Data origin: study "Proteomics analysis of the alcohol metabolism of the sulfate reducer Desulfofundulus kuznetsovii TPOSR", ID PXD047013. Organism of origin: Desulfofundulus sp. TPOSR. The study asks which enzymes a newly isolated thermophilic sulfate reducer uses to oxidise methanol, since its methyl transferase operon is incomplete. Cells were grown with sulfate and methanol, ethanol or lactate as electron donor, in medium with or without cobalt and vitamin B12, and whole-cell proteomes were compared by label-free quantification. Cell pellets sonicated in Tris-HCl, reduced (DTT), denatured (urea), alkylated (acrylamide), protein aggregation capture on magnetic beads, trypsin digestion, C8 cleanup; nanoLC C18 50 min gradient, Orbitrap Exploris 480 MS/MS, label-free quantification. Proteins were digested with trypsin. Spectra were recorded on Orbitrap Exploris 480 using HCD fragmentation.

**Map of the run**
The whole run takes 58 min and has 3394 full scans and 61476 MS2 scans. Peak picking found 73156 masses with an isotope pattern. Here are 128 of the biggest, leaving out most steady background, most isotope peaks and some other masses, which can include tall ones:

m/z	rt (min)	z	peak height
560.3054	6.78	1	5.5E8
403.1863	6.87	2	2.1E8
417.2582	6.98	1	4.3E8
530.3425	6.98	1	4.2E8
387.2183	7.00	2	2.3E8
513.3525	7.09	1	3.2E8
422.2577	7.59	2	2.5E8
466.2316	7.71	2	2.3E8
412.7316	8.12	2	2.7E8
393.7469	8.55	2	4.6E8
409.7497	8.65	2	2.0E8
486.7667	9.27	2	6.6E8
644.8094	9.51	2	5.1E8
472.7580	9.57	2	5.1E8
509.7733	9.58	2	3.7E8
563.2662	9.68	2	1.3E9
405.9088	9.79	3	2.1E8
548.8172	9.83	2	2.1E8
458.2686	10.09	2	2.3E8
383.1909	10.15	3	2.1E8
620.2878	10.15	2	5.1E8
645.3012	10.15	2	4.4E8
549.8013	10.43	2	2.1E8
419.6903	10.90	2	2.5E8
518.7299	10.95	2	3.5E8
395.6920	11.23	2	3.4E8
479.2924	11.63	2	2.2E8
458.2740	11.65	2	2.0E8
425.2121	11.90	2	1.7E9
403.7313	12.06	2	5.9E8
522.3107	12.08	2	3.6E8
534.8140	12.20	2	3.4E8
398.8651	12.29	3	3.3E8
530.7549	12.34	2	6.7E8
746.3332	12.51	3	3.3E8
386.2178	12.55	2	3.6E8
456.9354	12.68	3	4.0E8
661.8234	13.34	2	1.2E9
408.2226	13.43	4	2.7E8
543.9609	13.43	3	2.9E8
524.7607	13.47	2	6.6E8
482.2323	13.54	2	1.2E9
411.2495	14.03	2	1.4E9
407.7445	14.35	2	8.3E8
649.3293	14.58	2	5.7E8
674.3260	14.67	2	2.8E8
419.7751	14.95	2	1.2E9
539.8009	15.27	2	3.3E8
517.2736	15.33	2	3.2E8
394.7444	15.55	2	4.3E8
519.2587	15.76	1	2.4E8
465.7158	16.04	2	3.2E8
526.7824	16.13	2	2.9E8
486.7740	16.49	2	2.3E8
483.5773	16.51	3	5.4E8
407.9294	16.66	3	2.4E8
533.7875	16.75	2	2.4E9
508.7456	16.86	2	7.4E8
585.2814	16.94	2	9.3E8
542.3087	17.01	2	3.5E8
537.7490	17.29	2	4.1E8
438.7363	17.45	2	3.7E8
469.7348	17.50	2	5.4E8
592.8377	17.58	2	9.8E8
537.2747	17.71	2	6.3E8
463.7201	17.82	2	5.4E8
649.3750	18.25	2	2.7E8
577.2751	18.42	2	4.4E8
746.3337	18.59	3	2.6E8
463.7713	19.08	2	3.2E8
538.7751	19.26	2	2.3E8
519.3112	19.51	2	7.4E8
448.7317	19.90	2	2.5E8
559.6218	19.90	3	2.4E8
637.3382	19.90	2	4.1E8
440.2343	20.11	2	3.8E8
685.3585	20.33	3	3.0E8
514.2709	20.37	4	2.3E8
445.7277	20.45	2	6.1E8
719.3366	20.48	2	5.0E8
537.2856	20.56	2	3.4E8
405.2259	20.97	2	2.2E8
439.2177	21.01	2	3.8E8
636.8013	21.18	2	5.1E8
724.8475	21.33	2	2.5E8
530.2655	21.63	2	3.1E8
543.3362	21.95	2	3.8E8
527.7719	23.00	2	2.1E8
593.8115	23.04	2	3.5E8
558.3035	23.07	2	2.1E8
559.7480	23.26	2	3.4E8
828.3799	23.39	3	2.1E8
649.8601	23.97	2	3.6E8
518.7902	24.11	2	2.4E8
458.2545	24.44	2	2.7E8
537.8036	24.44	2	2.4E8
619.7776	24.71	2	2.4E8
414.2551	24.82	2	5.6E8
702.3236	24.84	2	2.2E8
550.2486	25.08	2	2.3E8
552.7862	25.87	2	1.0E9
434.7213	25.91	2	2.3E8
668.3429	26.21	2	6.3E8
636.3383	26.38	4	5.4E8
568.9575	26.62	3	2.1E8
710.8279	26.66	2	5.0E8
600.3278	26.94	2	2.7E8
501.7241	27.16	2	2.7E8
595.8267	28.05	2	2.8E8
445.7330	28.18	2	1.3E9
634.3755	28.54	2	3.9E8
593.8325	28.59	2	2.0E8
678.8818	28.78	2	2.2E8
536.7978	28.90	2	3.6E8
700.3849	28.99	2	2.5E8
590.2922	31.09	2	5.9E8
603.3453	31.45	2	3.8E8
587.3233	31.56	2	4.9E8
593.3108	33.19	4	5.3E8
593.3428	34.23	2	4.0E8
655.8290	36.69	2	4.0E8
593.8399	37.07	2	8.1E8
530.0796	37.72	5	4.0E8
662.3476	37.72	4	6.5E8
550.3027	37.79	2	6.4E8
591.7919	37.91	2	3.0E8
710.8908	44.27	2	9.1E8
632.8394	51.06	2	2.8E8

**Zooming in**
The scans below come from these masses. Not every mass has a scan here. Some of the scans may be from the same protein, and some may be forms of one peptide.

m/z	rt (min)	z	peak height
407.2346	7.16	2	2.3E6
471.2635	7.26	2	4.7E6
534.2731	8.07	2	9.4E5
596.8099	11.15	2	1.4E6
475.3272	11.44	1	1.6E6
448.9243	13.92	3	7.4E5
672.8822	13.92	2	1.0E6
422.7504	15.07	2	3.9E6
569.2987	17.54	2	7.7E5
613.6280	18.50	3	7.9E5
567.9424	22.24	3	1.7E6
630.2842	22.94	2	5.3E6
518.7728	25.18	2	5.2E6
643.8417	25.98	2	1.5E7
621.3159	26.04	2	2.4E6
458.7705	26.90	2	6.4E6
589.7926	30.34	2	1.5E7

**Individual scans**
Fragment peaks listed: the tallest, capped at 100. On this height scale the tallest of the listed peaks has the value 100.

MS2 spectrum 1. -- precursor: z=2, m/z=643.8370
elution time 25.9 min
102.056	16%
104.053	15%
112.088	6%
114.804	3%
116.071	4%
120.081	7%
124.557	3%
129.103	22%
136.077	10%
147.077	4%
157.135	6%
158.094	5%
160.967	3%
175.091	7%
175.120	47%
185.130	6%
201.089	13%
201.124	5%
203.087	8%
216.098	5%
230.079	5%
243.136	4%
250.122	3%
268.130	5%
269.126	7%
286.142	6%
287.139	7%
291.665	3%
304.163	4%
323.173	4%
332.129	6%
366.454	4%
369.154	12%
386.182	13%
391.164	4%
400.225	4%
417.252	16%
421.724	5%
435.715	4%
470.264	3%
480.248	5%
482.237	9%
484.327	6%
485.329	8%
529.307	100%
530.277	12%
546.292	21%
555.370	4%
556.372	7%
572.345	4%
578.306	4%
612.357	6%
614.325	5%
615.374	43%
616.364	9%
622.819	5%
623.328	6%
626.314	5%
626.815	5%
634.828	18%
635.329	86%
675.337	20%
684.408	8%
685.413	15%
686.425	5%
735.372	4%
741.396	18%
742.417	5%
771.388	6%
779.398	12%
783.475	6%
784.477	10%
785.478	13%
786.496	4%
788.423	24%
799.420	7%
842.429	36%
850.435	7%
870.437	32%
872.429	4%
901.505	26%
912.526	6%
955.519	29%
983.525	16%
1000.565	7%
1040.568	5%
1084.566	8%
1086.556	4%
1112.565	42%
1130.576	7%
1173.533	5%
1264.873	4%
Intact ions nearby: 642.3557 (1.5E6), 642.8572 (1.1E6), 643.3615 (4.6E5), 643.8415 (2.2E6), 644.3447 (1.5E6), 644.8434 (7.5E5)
Identified fragments: 175.120: y1, 304.163: y2, 417.252: y3, 546.292: y4, 675.337: y5, 788.423: y6, 901.505: y7, 529.307: y8^2, 230.079: b2, 386.182: b3, 612.357: b5, 741.396: b6, 870.437: b7, 983.525: b8, 1112.565: b9, 158.094: y1-NH3, 287.139: y2-NH3, 400.225: y3-NH3, 771.388: y6-NH3, 578.306: y9-NH3^2, 369.154: b3-NH3, 482.237: b4-NH3, 1084.566: a9, 635.329: precursor-NH3^2, 243.136: internal-LE, 102.056: imm(E), 112.088: imm(R-NH3)
Rank 1: NDRLLEELER
Estimated probability: 0.90
Alternative assignments: none close

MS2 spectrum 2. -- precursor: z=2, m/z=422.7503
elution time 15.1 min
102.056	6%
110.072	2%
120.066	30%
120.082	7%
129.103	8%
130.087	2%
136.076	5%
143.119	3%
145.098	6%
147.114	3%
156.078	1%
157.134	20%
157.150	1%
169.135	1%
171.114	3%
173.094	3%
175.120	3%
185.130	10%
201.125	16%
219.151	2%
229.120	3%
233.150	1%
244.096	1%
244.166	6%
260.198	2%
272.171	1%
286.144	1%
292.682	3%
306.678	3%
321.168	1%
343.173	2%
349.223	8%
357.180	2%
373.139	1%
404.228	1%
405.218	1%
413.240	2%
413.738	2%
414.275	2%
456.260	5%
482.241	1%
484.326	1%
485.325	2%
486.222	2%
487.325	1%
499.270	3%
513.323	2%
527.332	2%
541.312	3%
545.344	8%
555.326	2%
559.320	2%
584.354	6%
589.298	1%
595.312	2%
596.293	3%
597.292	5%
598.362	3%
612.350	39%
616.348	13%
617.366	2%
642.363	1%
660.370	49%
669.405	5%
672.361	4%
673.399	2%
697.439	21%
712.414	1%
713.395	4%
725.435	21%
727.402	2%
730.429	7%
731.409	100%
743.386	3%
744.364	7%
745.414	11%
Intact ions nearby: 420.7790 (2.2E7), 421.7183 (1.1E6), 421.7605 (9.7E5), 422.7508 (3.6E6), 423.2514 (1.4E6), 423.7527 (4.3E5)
Identified fragments: 120.066: y1, 233.150: y2, 545.344: y5, 660.370: y6, 731.409: y7, 185.130: b2, 456.260: b4, 555.326: b5, 612.350: b6, 306.678: b6^2, 725.435: b7, 102.056: y1-H2O, 527.332: y5-H2O, 642.363: y6-H2O, 713.395: y7-H2O, 157.134: a2, 584.354: a6, 697.439: a7, 143.119: internal-GI-CO, 171.114: internal-GI, 343.173: internal-ADR
Rank 1: IADRVGIT
Estimated probability: 0.99
Alternative assignments: none close

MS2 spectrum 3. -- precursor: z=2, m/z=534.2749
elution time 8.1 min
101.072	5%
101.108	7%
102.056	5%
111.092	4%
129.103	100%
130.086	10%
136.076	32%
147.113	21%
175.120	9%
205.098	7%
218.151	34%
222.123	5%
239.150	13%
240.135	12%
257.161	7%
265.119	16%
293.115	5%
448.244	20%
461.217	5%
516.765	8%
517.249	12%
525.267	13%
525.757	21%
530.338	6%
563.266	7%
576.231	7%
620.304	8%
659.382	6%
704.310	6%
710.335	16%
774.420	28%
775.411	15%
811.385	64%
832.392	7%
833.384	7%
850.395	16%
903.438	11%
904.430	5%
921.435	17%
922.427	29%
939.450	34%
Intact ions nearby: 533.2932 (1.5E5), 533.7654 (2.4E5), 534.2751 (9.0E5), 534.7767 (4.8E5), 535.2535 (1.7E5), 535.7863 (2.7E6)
Identified fragments: 147.113: y1, 218.151: y2, 448.244: y4, 563.266: y5, 710.335: y6, 811.385: y7, 939.450: y8, 257.161: b2, 620.304: b5, 850.395: b7, 921.435: b8, 461.217: b8^2, 129.103: y1-H2O, 130.086: y1-NH3, 922.427: y8-NH3, 239.150: b2-H2O, 240.135: b2-NH3, 832.392: b7-H2O, 101.108: a1, 525.267: precursor-H2O^2, 525.757: precursor-NH3^2, 101.072: imm(Q), 102.056: imm(E)
Rank 1: KQTFDTEAK
Estimated probability: 0.99
Alternative assignments: none close

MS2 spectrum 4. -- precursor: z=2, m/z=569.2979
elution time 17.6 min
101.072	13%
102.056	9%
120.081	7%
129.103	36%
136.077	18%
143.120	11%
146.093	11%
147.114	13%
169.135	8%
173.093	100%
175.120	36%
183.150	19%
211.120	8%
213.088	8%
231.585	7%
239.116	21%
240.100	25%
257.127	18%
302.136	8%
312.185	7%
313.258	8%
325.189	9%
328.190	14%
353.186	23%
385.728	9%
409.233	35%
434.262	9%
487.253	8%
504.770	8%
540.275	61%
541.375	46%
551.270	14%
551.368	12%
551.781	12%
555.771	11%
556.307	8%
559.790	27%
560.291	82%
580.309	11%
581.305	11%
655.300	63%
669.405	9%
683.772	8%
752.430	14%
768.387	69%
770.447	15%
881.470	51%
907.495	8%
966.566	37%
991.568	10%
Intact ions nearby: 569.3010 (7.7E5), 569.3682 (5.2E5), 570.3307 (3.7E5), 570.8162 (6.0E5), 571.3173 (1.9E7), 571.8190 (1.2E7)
Identified fragments: 175.120: y1, 409.233: y3, 540.275: y4, 655.300: y5, 768.387: y6, 881.470: y7, 257.127: b2, 239.116: b2-H2O, 240.100: b2-NH3, 353.186: b3-NH3, 580.309: b5-H2O, 101.072: a1, 560.291: precursor-H2O^2
Rank 1: QQILDMPHR
Estimated probability: 0.99
Alternative assignments: none close

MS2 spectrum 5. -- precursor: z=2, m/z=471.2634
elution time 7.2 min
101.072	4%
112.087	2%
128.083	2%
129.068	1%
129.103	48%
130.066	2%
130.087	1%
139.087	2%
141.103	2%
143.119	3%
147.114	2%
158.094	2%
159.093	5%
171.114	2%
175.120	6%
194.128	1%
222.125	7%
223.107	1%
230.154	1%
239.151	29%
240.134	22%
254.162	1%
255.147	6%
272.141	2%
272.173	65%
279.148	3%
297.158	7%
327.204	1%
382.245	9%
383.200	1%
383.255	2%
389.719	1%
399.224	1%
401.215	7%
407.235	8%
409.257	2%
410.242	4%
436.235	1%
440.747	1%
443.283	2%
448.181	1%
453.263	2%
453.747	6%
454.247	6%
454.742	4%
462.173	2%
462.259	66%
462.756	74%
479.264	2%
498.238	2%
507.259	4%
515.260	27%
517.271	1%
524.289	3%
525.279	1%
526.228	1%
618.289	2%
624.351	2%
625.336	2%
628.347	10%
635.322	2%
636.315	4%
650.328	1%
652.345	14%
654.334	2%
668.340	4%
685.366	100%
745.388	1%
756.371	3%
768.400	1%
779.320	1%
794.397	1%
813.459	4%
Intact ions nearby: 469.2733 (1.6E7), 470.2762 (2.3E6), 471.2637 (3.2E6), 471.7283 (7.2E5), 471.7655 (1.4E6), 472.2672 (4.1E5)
Identified fragments: 175.120: y1, 272.173: y2, 401.215: y3, 515.260: y4, 628.347: y5, 685.366: y6, 813.459: y7, 407.235: y7^2, 158.094: y1-NH3, 254.162: y2-H2O, 255.147: y2-NH3, 498.238: y4-NH3, 668.340: y6-NH3, 239.151: b2-H2O, 240.134: b2-NH3, 297.158: b3-NH3, 409.257: b4-H2O, 410.242: b4-NH3, 524.289: b5-NH3, 652.345: b6-H2O, 101.072: a1, 462.259: precursor-H2O^2, 462.756: precursor-NH3^2, 143.119: internal-GL-CO, 171.114: internal-GL, 112.087: imm(R-NH3)
Rank 1: QKGLNEPR
Estimated probability: 0.99
Alternative assignments: none close

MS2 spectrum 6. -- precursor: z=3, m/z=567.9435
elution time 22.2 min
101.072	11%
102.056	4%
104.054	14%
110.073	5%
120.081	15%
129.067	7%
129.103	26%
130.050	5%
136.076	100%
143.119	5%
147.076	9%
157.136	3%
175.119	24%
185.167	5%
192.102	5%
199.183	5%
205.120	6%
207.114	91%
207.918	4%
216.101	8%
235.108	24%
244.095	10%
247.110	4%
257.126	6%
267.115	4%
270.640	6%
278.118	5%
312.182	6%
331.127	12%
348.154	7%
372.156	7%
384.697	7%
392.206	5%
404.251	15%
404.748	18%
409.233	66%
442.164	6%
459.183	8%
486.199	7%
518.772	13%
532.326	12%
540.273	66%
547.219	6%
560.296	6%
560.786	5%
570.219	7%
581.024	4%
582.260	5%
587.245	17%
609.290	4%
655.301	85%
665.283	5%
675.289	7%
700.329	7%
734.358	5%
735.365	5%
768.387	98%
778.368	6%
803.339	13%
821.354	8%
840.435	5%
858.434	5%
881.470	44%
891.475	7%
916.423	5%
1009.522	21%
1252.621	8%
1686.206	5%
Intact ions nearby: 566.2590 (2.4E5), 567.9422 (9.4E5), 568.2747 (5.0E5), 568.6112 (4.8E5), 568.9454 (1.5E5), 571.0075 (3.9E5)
Against scan 4, this peptide measures about 564.23 Da heavier. The peaks in common include that scan's y1, y3, y4, y5, y6 and y7. Moved by the same mass: that scan's b2 to 821.354 (b7 here).
Identified fragments: 175.119: y1, 312.182: y2, 409.233: y3, 205.120: y3^2, 540.273: y4, 270.640: y4^2, 655.301: y5, 768.387: y6, 384.697: y6^2, 881.470: y7, 1009.522: y8, 1252.621: y10, 734.358: y12^2, 235.108: b2, 821.354: b7, 392.206: y3-NH3, 560.296: y9-H2O^2, 560.786: y9-NH3^2, 547.219: b5-H2O, 803.339: b7-H2O, 916.423: b8-H2O, 207.114: a2, 216.101: internal-TN, 244.095: internal-DQ, 257.126: internal-QQ, 331.127: internal-TND, 372.156: internal-DQQ, 459.183: internal-TNDQ, 486.199: internal-NDQQ, 101.072: imm(Q), 104.054: imm(M), 110.073: imm(H), 136.076: imm(Y)
Rank 1: AYTNDQQILDMPHR
Estimated probability: 0.99
Alternative assignments: none close

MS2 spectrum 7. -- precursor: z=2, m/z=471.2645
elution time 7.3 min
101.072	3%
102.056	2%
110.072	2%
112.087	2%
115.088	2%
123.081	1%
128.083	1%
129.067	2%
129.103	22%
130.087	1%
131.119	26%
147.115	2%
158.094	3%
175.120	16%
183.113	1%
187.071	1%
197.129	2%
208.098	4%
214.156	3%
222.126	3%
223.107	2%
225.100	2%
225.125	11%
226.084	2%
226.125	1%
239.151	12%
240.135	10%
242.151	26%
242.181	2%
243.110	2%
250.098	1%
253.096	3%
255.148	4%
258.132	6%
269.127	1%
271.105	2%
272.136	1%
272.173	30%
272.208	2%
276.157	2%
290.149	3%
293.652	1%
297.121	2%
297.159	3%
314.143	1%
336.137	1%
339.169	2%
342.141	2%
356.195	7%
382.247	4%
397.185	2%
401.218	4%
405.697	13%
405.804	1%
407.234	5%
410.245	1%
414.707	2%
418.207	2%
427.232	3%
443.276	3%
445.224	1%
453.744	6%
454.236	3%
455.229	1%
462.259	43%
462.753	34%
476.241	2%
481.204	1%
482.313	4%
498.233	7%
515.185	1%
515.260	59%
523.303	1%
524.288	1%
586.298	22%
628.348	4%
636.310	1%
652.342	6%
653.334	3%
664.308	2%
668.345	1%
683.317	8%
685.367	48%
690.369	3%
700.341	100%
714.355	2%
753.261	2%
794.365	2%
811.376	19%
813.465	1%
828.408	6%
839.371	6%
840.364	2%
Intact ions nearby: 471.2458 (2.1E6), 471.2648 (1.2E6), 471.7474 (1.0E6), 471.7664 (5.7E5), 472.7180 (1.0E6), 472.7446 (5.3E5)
The same precursor as scan 5 and at about the same time. Recurring here: scan 5's y1, y2, y3, y4, y5, y6, y7 and y7^2.
Identified fragments: 175.120: y1, 272.173: y2, 401.218: y3, 515.260: y4, 258.132: y4^2, 628.348: y5, 685.367: y6, 813.465: y7, 407.234: y7^2, 158.094: y1-NH3, 255.148: y2-NH3, 498.233: y4-NH3, 668.345: y6-NH3, 239.151: b2-H2O, 240.135: b2-NH3, 297.159: b3-NH3, 410.245: b4-NH3, 523.303: b5-H2O, 524.288: b5-NH3, 652.342: b6-H2O, 653.334: b6-NH3, 101.072: a1, 462.259: precursor-H2O^2, 462.753: precursor-NH3^2, 102.056: imm(E), 112.087: imm(R-NH3)
Rank 1: QKGLNEPR
Estimated probability: 0.99
Alternative assignments: none close

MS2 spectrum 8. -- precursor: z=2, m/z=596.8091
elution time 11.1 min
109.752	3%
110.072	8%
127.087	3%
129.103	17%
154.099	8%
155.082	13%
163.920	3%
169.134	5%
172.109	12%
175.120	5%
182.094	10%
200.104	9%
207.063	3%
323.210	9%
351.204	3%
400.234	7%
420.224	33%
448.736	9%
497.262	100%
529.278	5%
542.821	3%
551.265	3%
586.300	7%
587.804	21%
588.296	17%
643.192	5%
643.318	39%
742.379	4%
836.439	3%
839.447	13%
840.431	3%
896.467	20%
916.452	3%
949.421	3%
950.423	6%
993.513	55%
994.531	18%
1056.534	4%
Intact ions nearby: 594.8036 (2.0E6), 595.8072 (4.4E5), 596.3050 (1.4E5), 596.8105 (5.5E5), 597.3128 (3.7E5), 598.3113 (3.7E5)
Identified fragments: 175.120: y1, 400.234: y4, 529.278: y5, 586.300: y6, 643.318: y7, 742.379: y8, 839.447: y9, 420.224: y9^2, 896.467: y10, 448.736: y10^2, 993.513: y11, 497.262: y11^2, 200.104: b2, 182.094: b2-H2O, 172.109: a2, 587.804: precursor-H2O^2, 588.296: precursor-NH3^2, 127.087: internal-PG-CO, 155.082: internal-PG, 351.204: internal-PGPV
Rank 1: QAPGPVGGEGPAR
Estimated probability: 0.99
Alternative assignments: none close

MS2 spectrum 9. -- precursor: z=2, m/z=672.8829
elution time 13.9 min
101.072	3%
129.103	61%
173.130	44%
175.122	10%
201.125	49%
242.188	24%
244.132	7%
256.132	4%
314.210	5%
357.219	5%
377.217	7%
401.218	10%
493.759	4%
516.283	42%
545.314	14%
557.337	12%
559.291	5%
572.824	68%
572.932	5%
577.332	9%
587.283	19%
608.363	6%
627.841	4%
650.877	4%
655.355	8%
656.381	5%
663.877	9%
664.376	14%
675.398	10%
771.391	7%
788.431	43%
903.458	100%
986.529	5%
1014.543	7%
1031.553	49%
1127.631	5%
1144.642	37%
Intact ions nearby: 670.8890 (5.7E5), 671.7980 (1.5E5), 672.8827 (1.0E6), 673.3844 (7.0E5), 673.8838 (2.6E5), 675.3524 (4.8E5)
Identified fragments: 175.122: y1, 377.217: y3, 577.332: y5, 788.431: y7, 903.458: y8, 1031.553: y9, 516.283: y9^2, 1144.642: y10, 572.824: y10^2, 201.125: b2, 314.210: b3, 557.337: b5, 656.381: y6-H2O, 173.130: a2, 663.877: precursor-H2O^2, 664.376: precursor-NH3^2, 242.188: internal-LK, 244.132: internal-KD
Rank 1: TVLKDNPSLTTR
Estimated probability: 0.99
Alternative assignments: none close

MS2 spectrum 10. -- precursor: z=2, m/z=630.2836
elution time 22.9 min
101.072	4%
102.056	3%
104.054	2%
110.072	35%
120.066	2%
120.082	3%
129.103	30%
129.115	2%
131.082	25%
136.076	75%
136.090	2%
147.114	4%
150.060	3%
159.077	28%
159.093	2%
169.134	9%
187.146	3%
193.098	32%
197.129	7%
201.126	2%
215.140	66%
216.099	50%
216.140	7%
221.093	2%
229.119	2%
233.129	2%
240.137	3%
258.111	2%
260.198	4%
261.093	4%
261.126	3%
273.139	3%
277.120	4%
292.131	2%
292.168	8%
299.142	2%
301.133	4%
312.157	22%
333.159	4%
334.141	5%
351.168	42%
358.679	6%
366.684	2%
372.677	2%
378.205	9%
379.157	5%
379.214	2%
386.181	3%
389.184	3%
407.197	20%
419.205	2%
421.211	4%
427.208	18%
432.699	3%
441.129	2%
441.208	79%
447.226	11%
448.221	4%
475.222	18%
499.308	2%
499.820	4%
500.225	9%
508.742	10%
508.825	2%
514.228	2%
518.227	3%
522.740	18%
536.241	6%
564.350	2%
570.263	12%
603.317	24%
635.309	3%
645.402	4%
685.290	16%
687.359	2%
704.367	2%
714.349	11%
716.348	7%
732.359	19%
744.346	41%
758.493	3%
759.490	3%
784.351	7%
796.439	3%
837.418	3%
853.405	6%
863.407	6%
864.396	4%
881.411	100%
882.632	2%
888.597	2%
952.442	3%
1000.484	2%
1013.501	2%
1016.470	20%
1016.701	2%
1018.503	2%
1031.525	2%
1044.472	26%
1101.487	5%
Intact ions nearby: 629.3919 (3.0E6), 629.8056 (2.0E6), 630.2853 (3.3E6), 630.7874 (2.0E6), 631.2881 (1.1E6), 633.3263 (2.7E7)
Identified fragments: 150.060: y1, 407.197: y3, 570.263: y4, 685.290: y5, 784.351: y6, 881.411: y7, 441.208: y7^2, 1044.472: y8, 522.740: y8^2, 1101.487: y9, 159.077: b2, 216.099: b3, 379.157: b4, 261.093: y2-H2O, 389.184: y3-H2O, 334.141: y5-H2O^2, 863.407: y7-H2O, 864.396: y7-NH3, 432.699: y7-NH3^2, 514.228: y8-NH3^2, 131.082: a2, 351.168: a4, 169.134: internal-PV-CO, 193.098: internal-GY-CO, 197.129: internal-PV, 221.093: internal-GY, 233.129: internal-YP-CO, 261.126: internal-YP, 292.131: internal-AGY, 292.168: internal-YK, 312.157: internal-PVD, 421.211: internal-YKE, 475.222: internal-YPVD, 603.317: internal-PVDYK, 732.359: internal-PVDYKE, 102.056: imm(E), 104.054: imm(M), 136.076: imm(Y)
Rank 1: SAGYPVDYKEM
Estimated probability: 0.90
Alternative assignments: none close

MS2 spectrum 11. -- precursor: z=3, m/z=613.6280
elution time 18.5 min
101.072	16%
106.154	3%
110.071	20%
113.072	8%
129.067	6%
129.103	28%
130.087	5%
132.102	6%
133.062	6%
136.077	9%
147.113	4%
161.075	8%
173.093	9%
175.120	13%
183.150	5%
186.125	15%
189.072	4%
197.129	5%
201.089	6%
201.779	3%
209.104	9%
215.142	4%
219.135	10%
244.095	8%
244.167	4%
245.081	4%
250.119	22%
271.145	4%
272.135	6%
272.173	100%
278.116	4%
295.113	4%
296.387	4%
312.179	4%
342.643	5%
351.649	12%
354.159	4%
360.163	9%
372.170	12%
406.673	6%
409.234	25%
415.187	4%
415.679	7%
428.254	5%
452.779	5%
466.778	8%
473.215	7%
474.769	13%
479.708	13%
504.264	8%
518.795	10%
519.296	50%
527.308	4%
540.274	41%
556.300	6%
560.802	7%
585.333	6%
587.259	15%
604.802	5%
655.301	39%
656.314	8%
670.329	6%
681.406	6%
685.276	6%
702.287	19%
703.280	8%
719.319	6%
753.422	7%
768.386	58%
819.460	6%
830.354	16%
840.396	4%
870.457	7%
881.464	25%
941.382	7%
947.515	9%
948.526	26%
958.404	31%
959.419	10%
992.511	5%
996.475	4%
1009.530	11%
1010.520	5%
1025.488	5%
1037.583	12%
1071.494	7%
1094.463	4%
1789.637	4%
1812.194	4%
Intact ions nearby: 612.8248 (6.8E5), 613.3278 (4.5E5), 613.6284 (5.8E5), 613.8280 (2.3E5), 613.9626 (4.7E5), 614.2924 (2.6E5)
Compared with scan 6, the neutral mass is about 137.05 Da heavier. The peaks in common include that scan's y1, y2, y3, y4, y5, y6, y7 and y8. Shifted by that mass: that scan's b2 to 372.170 (b3 here), b7 to 958.404 (b8 here).
Identified fragments: 175.120: y1, 312.179: y2, 409.234: y3, 540.274: y4, 655.301: y5, 768.386: y6, 881.464: y7, 1009.530: y8, 209.104: b2, 372.170: b3, 473.215: b4, 587.259: b5, 702.287: b6, 351.649: b6^2, 830.354: b7, 415.679: b7^2, 958.404: b8, 479.708: b8^2, 1071.494: b9, 992.511: y8-NH3, 354.159: b3-H2O, 342.643: b6-H2O^2, 406.673: b7-H2O^2, 941.382: b8-NH3, 244.095: internal-DQ, 360.163: internal-LDM, 101.072: imm(Q), 110.071: imm(H), 136.077: imm(Y)
Rank 1: HAYTNDQQILDMPHR
Estimated probability: 0.99
Alternative assignments: none close

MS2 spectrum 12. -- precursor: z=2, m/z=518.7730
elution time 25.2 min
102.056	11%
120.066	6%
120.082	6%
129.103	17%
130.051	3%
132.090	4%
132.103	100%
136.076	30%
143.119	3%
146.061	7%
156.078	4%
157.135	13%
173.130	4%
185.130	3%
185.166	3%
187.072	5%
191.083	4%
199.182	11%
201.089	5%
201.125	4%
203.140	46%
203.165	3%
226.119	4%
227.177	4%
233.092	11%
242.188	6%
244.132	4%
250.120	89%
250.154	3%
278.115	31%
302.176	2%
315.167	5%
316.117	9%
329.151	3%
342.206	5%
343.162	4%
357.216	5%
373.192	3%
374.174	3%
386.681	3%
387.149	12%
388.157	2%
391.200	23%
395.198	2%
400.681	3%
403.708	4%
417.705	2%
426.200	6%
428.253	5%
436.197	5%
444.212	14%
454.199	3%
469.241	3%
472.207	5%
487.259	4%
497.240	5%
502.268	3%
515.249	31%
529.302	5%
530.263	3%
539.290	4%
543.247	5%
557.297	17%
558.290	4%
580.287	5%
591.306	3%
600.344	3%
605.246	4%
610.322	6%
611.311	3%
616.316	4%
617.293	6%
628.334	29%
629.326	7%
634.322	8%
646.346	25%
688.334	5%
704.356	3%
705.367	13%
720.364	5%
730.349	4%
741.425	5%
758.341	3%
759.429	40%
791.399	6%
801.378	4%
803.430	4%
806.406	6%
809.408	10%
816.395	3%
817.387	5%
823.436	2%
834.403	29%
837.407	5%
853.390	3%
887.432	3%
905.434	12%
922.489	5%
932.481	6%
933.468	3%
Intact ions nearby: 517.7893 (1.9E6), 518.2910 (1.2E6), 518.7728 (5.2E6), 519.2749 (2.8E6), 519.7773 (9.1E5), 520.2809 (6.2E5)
Identified fragments: 132.103: y1, 203.140: y2, 646.346: y6, 759.429: y7, 922.489: y8, 278.115: b2, 391.200: b3, 634.322: b5, 705.367: b6, 834.403: b7, 417.705: b7^2, 905.434: b8, 185.130: y2-H2O, 628.334: y6-H2O, 741.425: y7-H2O, 373.192: b3-H2O, 374.174: b3-NH3, 502.268: b4-NH3, 616.316: b5-H2O, 617.293: b5-NH3, 688.334: b6-NH3, 816.395: b7-H2O, 887.432: b8-H2O, 250.120: a2, 806.406: a7, 187.072: internal-DA, 201.089: internal-AE, 242.188: internal-LK, 244.132: internal-KD, 315.167: internal-KDA, 316.117: internal-DAE, 357.216: internal-LKD, 428.253: internal-LKDA, 444.212: internal-KDAE, 102.056: imm(E), 136.076: imm(Y)
Rank 1: NYLKDAEAI
Estimated probability: 0.99
Alternative assignments: none close

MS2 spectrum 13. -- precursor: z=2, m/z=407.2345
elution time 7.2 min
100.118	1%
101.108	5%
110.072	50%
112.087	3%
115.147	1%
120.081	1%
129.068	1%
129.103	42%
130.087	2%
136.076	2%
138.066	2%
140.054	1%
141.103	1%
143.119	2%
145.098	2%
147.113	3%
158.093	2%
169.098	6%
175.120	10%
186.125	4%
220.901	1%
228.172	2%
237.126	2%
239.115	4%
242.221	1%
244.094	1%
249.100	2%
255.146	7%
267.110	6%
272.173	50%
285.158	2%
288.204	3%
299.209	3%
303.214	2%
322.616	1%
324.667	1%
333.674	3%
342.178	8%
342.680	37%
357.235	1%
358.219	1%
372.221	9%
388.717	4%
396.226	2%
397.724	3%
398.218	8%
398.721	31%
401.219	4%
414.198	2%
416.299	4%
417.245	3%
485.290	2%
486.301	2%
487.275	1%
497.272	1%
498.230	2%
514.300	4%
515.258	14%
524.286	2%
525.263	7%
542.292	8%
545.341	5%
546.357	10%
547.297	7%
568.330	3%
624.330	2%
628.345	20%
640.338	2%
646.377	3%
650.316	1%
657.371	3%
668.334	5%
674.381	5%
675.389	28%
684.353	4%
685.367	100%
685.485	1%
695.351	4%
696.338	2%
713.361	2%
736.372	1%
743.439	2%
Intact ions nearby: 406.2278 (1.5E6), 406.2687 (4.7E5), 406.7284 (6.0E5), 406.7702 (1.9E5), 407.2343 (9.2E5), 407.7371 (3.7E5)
Compared with scan 5, this peptide measures about 128.06 Da lighter. The peaks in common include scan 5's y1, y2, y3, y4, y5 and y6.
Identified fragments: 175.120: y1, 272.173: y2, 401.219: y3, 515.258: y4, 628.345: y5, 685.367: y6, 186.125: b2, 299.209: b3, 542.292: b5, 158.093: y1-NH3, 255.146: y2-NH3, 498.230: y4-NH3, 668.334: y6-NH3, 169.098: b2-NH3, 396.226: b4-NH3, 524.286: b5-H2O, 101.108: a1, 514.300: a5, 398.721: precursor-NH3^2, 244.094: internal-NE, 285.158: internal-GLN, 414.198: internal-GLNE, 112.087: imm(R-NH3)
Rank 1: KGLNEPR
Estimated probability: 0.99
Alternative assignments: none close

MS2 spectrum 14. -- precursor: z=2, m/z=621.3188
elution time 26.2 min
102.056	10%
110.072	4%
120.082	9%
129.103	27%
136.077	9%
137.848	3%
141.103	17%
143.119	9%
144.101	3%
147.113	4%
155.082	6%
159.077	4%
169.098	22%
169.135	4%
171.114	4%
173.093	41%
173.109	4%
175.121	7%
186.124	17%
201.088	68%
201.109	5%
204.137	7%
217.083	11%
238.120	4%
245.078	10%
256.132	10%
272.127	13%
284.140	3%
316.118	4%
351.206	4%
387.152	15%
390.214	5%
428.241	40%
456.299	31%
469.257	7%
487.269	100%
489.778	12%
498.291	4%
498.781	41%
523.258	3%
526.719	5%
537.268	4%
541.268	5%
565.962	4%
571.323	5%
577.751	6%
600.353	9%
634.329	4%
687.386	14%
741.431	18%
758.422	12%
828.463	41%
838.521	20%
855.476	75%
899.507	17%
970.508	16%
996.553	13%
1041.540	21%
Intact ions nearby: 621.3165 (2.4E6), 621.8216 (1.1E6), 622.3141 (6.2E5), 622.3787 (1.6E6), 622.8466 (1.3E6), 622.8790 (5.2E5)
Identified fragments: 147.113: y1, 204.137: y2, 390.214: y3, 487.269: y4, 600.353: y5, 687.386: y6, 758.422: y7, 855.476: y8, 428.241: y8^2, 970.508: y9, 1041.540: y10, 201.088: b2, 272.127: b3, 387.152: b4, 129.103: y1-H2O, 186.124: y2-H2O, 469.257: y4-H2O, 173.093: a2, 141.103: internal-PA-CO, 159.077: internal-AS, 169.098: internal-PA, 238.120: internal-PAS-H2O, 256.132: internal-PAS, 284.140: internal-PW, 316.118: internal-EAD, 102.056: imm(E)
Rank 1: AEADPASIPWGK
Estimated probability: 0.90
Alternative assignments: none close

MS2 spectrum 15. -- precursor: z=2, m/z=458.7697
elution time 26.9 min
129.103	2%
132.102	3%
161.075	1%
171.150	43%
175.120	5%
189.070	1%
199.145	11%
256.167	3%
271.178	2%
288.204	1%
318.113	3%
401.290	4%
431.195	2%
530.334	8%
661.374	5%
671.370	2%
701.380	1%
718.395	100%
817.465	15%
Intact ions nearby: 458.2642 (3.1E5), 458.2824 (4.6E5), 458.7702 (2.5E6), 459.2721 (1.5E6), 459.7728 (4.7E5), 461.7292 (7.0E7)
Identified fragments: 175.120: y1, 288.204: y2, 401.290: y3, 530.334: y4, 661.374: y5, 718.395: y6, 817.465: y7, 199.145: b2, 256.167: b3, 271.178: y2-NH3, 171.150: a2, 161.075: internal-GM-CO, 189.070: internal-GM, 318.113: internal-GME
Rank 1: VVGMEILR
Estimated probability: 0.99
Alternative assignments: none close

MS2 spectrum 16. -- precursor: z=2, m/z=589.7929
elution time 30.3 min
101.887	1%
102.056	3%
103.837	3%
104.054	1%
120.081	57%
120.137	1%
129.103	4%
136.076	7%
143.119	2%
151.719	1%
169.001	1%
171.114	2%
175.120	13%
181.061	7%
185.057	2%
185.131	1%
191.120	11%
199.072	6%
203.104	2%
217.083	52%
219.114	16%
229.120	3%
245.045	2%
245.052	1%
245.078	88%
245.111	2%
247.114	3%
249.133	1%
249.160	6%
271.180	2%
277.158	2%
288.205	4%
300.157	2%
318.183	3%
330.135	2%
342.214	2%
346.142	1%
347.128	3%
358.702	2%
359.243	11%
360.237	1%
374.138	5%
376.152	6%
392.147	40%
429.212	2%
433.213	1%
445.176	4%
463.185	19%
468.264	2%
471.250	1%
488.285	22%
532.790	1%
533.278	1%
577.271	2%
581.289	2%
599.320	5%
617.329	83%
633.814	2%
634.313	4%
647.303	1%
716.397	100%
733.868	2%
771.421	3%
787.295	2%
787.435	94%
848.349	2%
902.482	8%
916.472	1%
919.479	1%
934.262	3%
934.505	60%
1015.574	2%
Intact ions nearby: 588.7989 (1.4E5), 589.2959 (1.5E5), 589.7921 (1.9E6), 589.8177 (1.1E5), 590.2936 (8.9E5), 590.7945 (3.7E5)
Identified fragments: 175.120: y1, 288.205: y2, 359.243: y3, 488.285: y4, 617.329: y5, 716.397: y6, 358.702: y6^2, 787.435: y7, 934.505: y8, 245.078: b2, 392.147: b3, 463.185: b4, 271.180: y2-NH3, 342.214: y3-NH3, 599.320: y5-H2O, 374.138: b3-H2O, 445.176: b4-H2O, 217.083: a2, 143.119: internal-AV-CO, 171.114: internal-AV, 185.131: internal-AL, 191.120: internal-FA-CO, 219.114: internal-FA, 229.120: internal-VE, 300.157: internal-AVE, 318.183: internal-FAV, 102.056: imm(E), 120.081: imm(F)
Rank 1: DEFAVEEALR
Estimated probability: 0.99
Alternative assignments: none close

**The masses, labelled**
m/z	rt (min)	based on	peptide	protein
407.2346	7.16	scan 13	KGLNEPR	Electron transfer flavoprotein subunit beta (A0A6N7IVT4)
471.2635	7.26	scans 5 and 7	QKGLNEPR	Electron transfer flavoprotein subunit beta (A0A6N7IVT4)
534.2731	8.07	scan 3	KQTFDTEAK	Electron transfer flavoprotein subunit beta (A0A6N7IVT4)
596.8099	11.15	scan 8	QAPGPVGGEGPAR	Riboflavin biosynthesis protein RibD (A0A1M6KFI5)
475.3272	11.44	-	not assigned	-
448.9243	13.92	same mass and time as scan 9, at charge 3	TVLKDNPSLTTR	Riboflavin biosynthesis protein RibD (A0A1M6KFI5)
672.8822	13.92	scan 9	TVLKDNPSLTTR	Riboflavin biosynthesis protein RibD (A0A1M6KFI5)
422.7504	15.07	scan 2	IADRVGIT	codY
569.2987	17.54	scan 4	QQILDMPHR	Glyceraldehyde-3-phosphate dehydrogenase (A0A1M6C463)
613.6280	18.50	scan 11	HAYTNDQQILDMPHR	Glyceraldehyde-3-phosphate dehydrogenase (A0A1M6C463)
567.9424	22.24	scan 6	AYTNDQQILDMPHR	Glyceraldehyde-3-phosphate dehydrogenase (A0A1M6C463)
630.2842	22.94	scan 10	SAGYPVDYKEM	codY
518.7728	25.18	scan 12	NYLKDAEAI	UPF0297 protein SAMN02745219_02281 (A0A1M6ICZ7)
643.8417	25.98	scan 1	NDRLLEELER	codY
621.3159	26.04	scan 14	AEADPASIPWGK	Glyceraldehyde-3-phosphate dehydrogenase (A0A1M6C463)
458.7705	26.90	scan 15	VVGMEILR	codY
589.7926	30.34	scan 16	DEFAVEEALR	Electron transfer flavoprotein subunit beta (A0A6N7IVT4)

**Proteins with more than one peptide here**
- Scans 1, 2, 10 and 15: 4 peptides of Global transcriptional regulator CodY (codY, A0A1M6EYE4, Desulfofundulus thermosubterraneus). These scans cover residues 18-28, 151-158, 208-215 and 248-257 of its 261 residues.
- Scans 3, 5, 7, 13 and 16: 4 peptides of Electron transfer flavoprotein subunit beta (GFC01_15160, A0A6N7IVT4, Desulfofundulus thermobenzoicus). These scans cover residues 8-16, 38-47 and 176-183 of its 256 residues.
- Scans 4, 6, 11 and 14: 4 peptides of Glyceraldehyde-3-phosphate dehydrogenase (SAMN02745219_00590, A0A1M6C463, Desulfofundulus thermosubterraneus). These scans cover residues 84-95 and 187-201 of its 343 residues.
- Scans 8 and 9: 2 peptides of Riboflavin biosynthesis protein RibD (SAMN02745219_02869, A0A1M6KFI5, Desulfofundulus thermosubterraneus). These scans cover residues 218-229 and 348-360 of its 396 residues.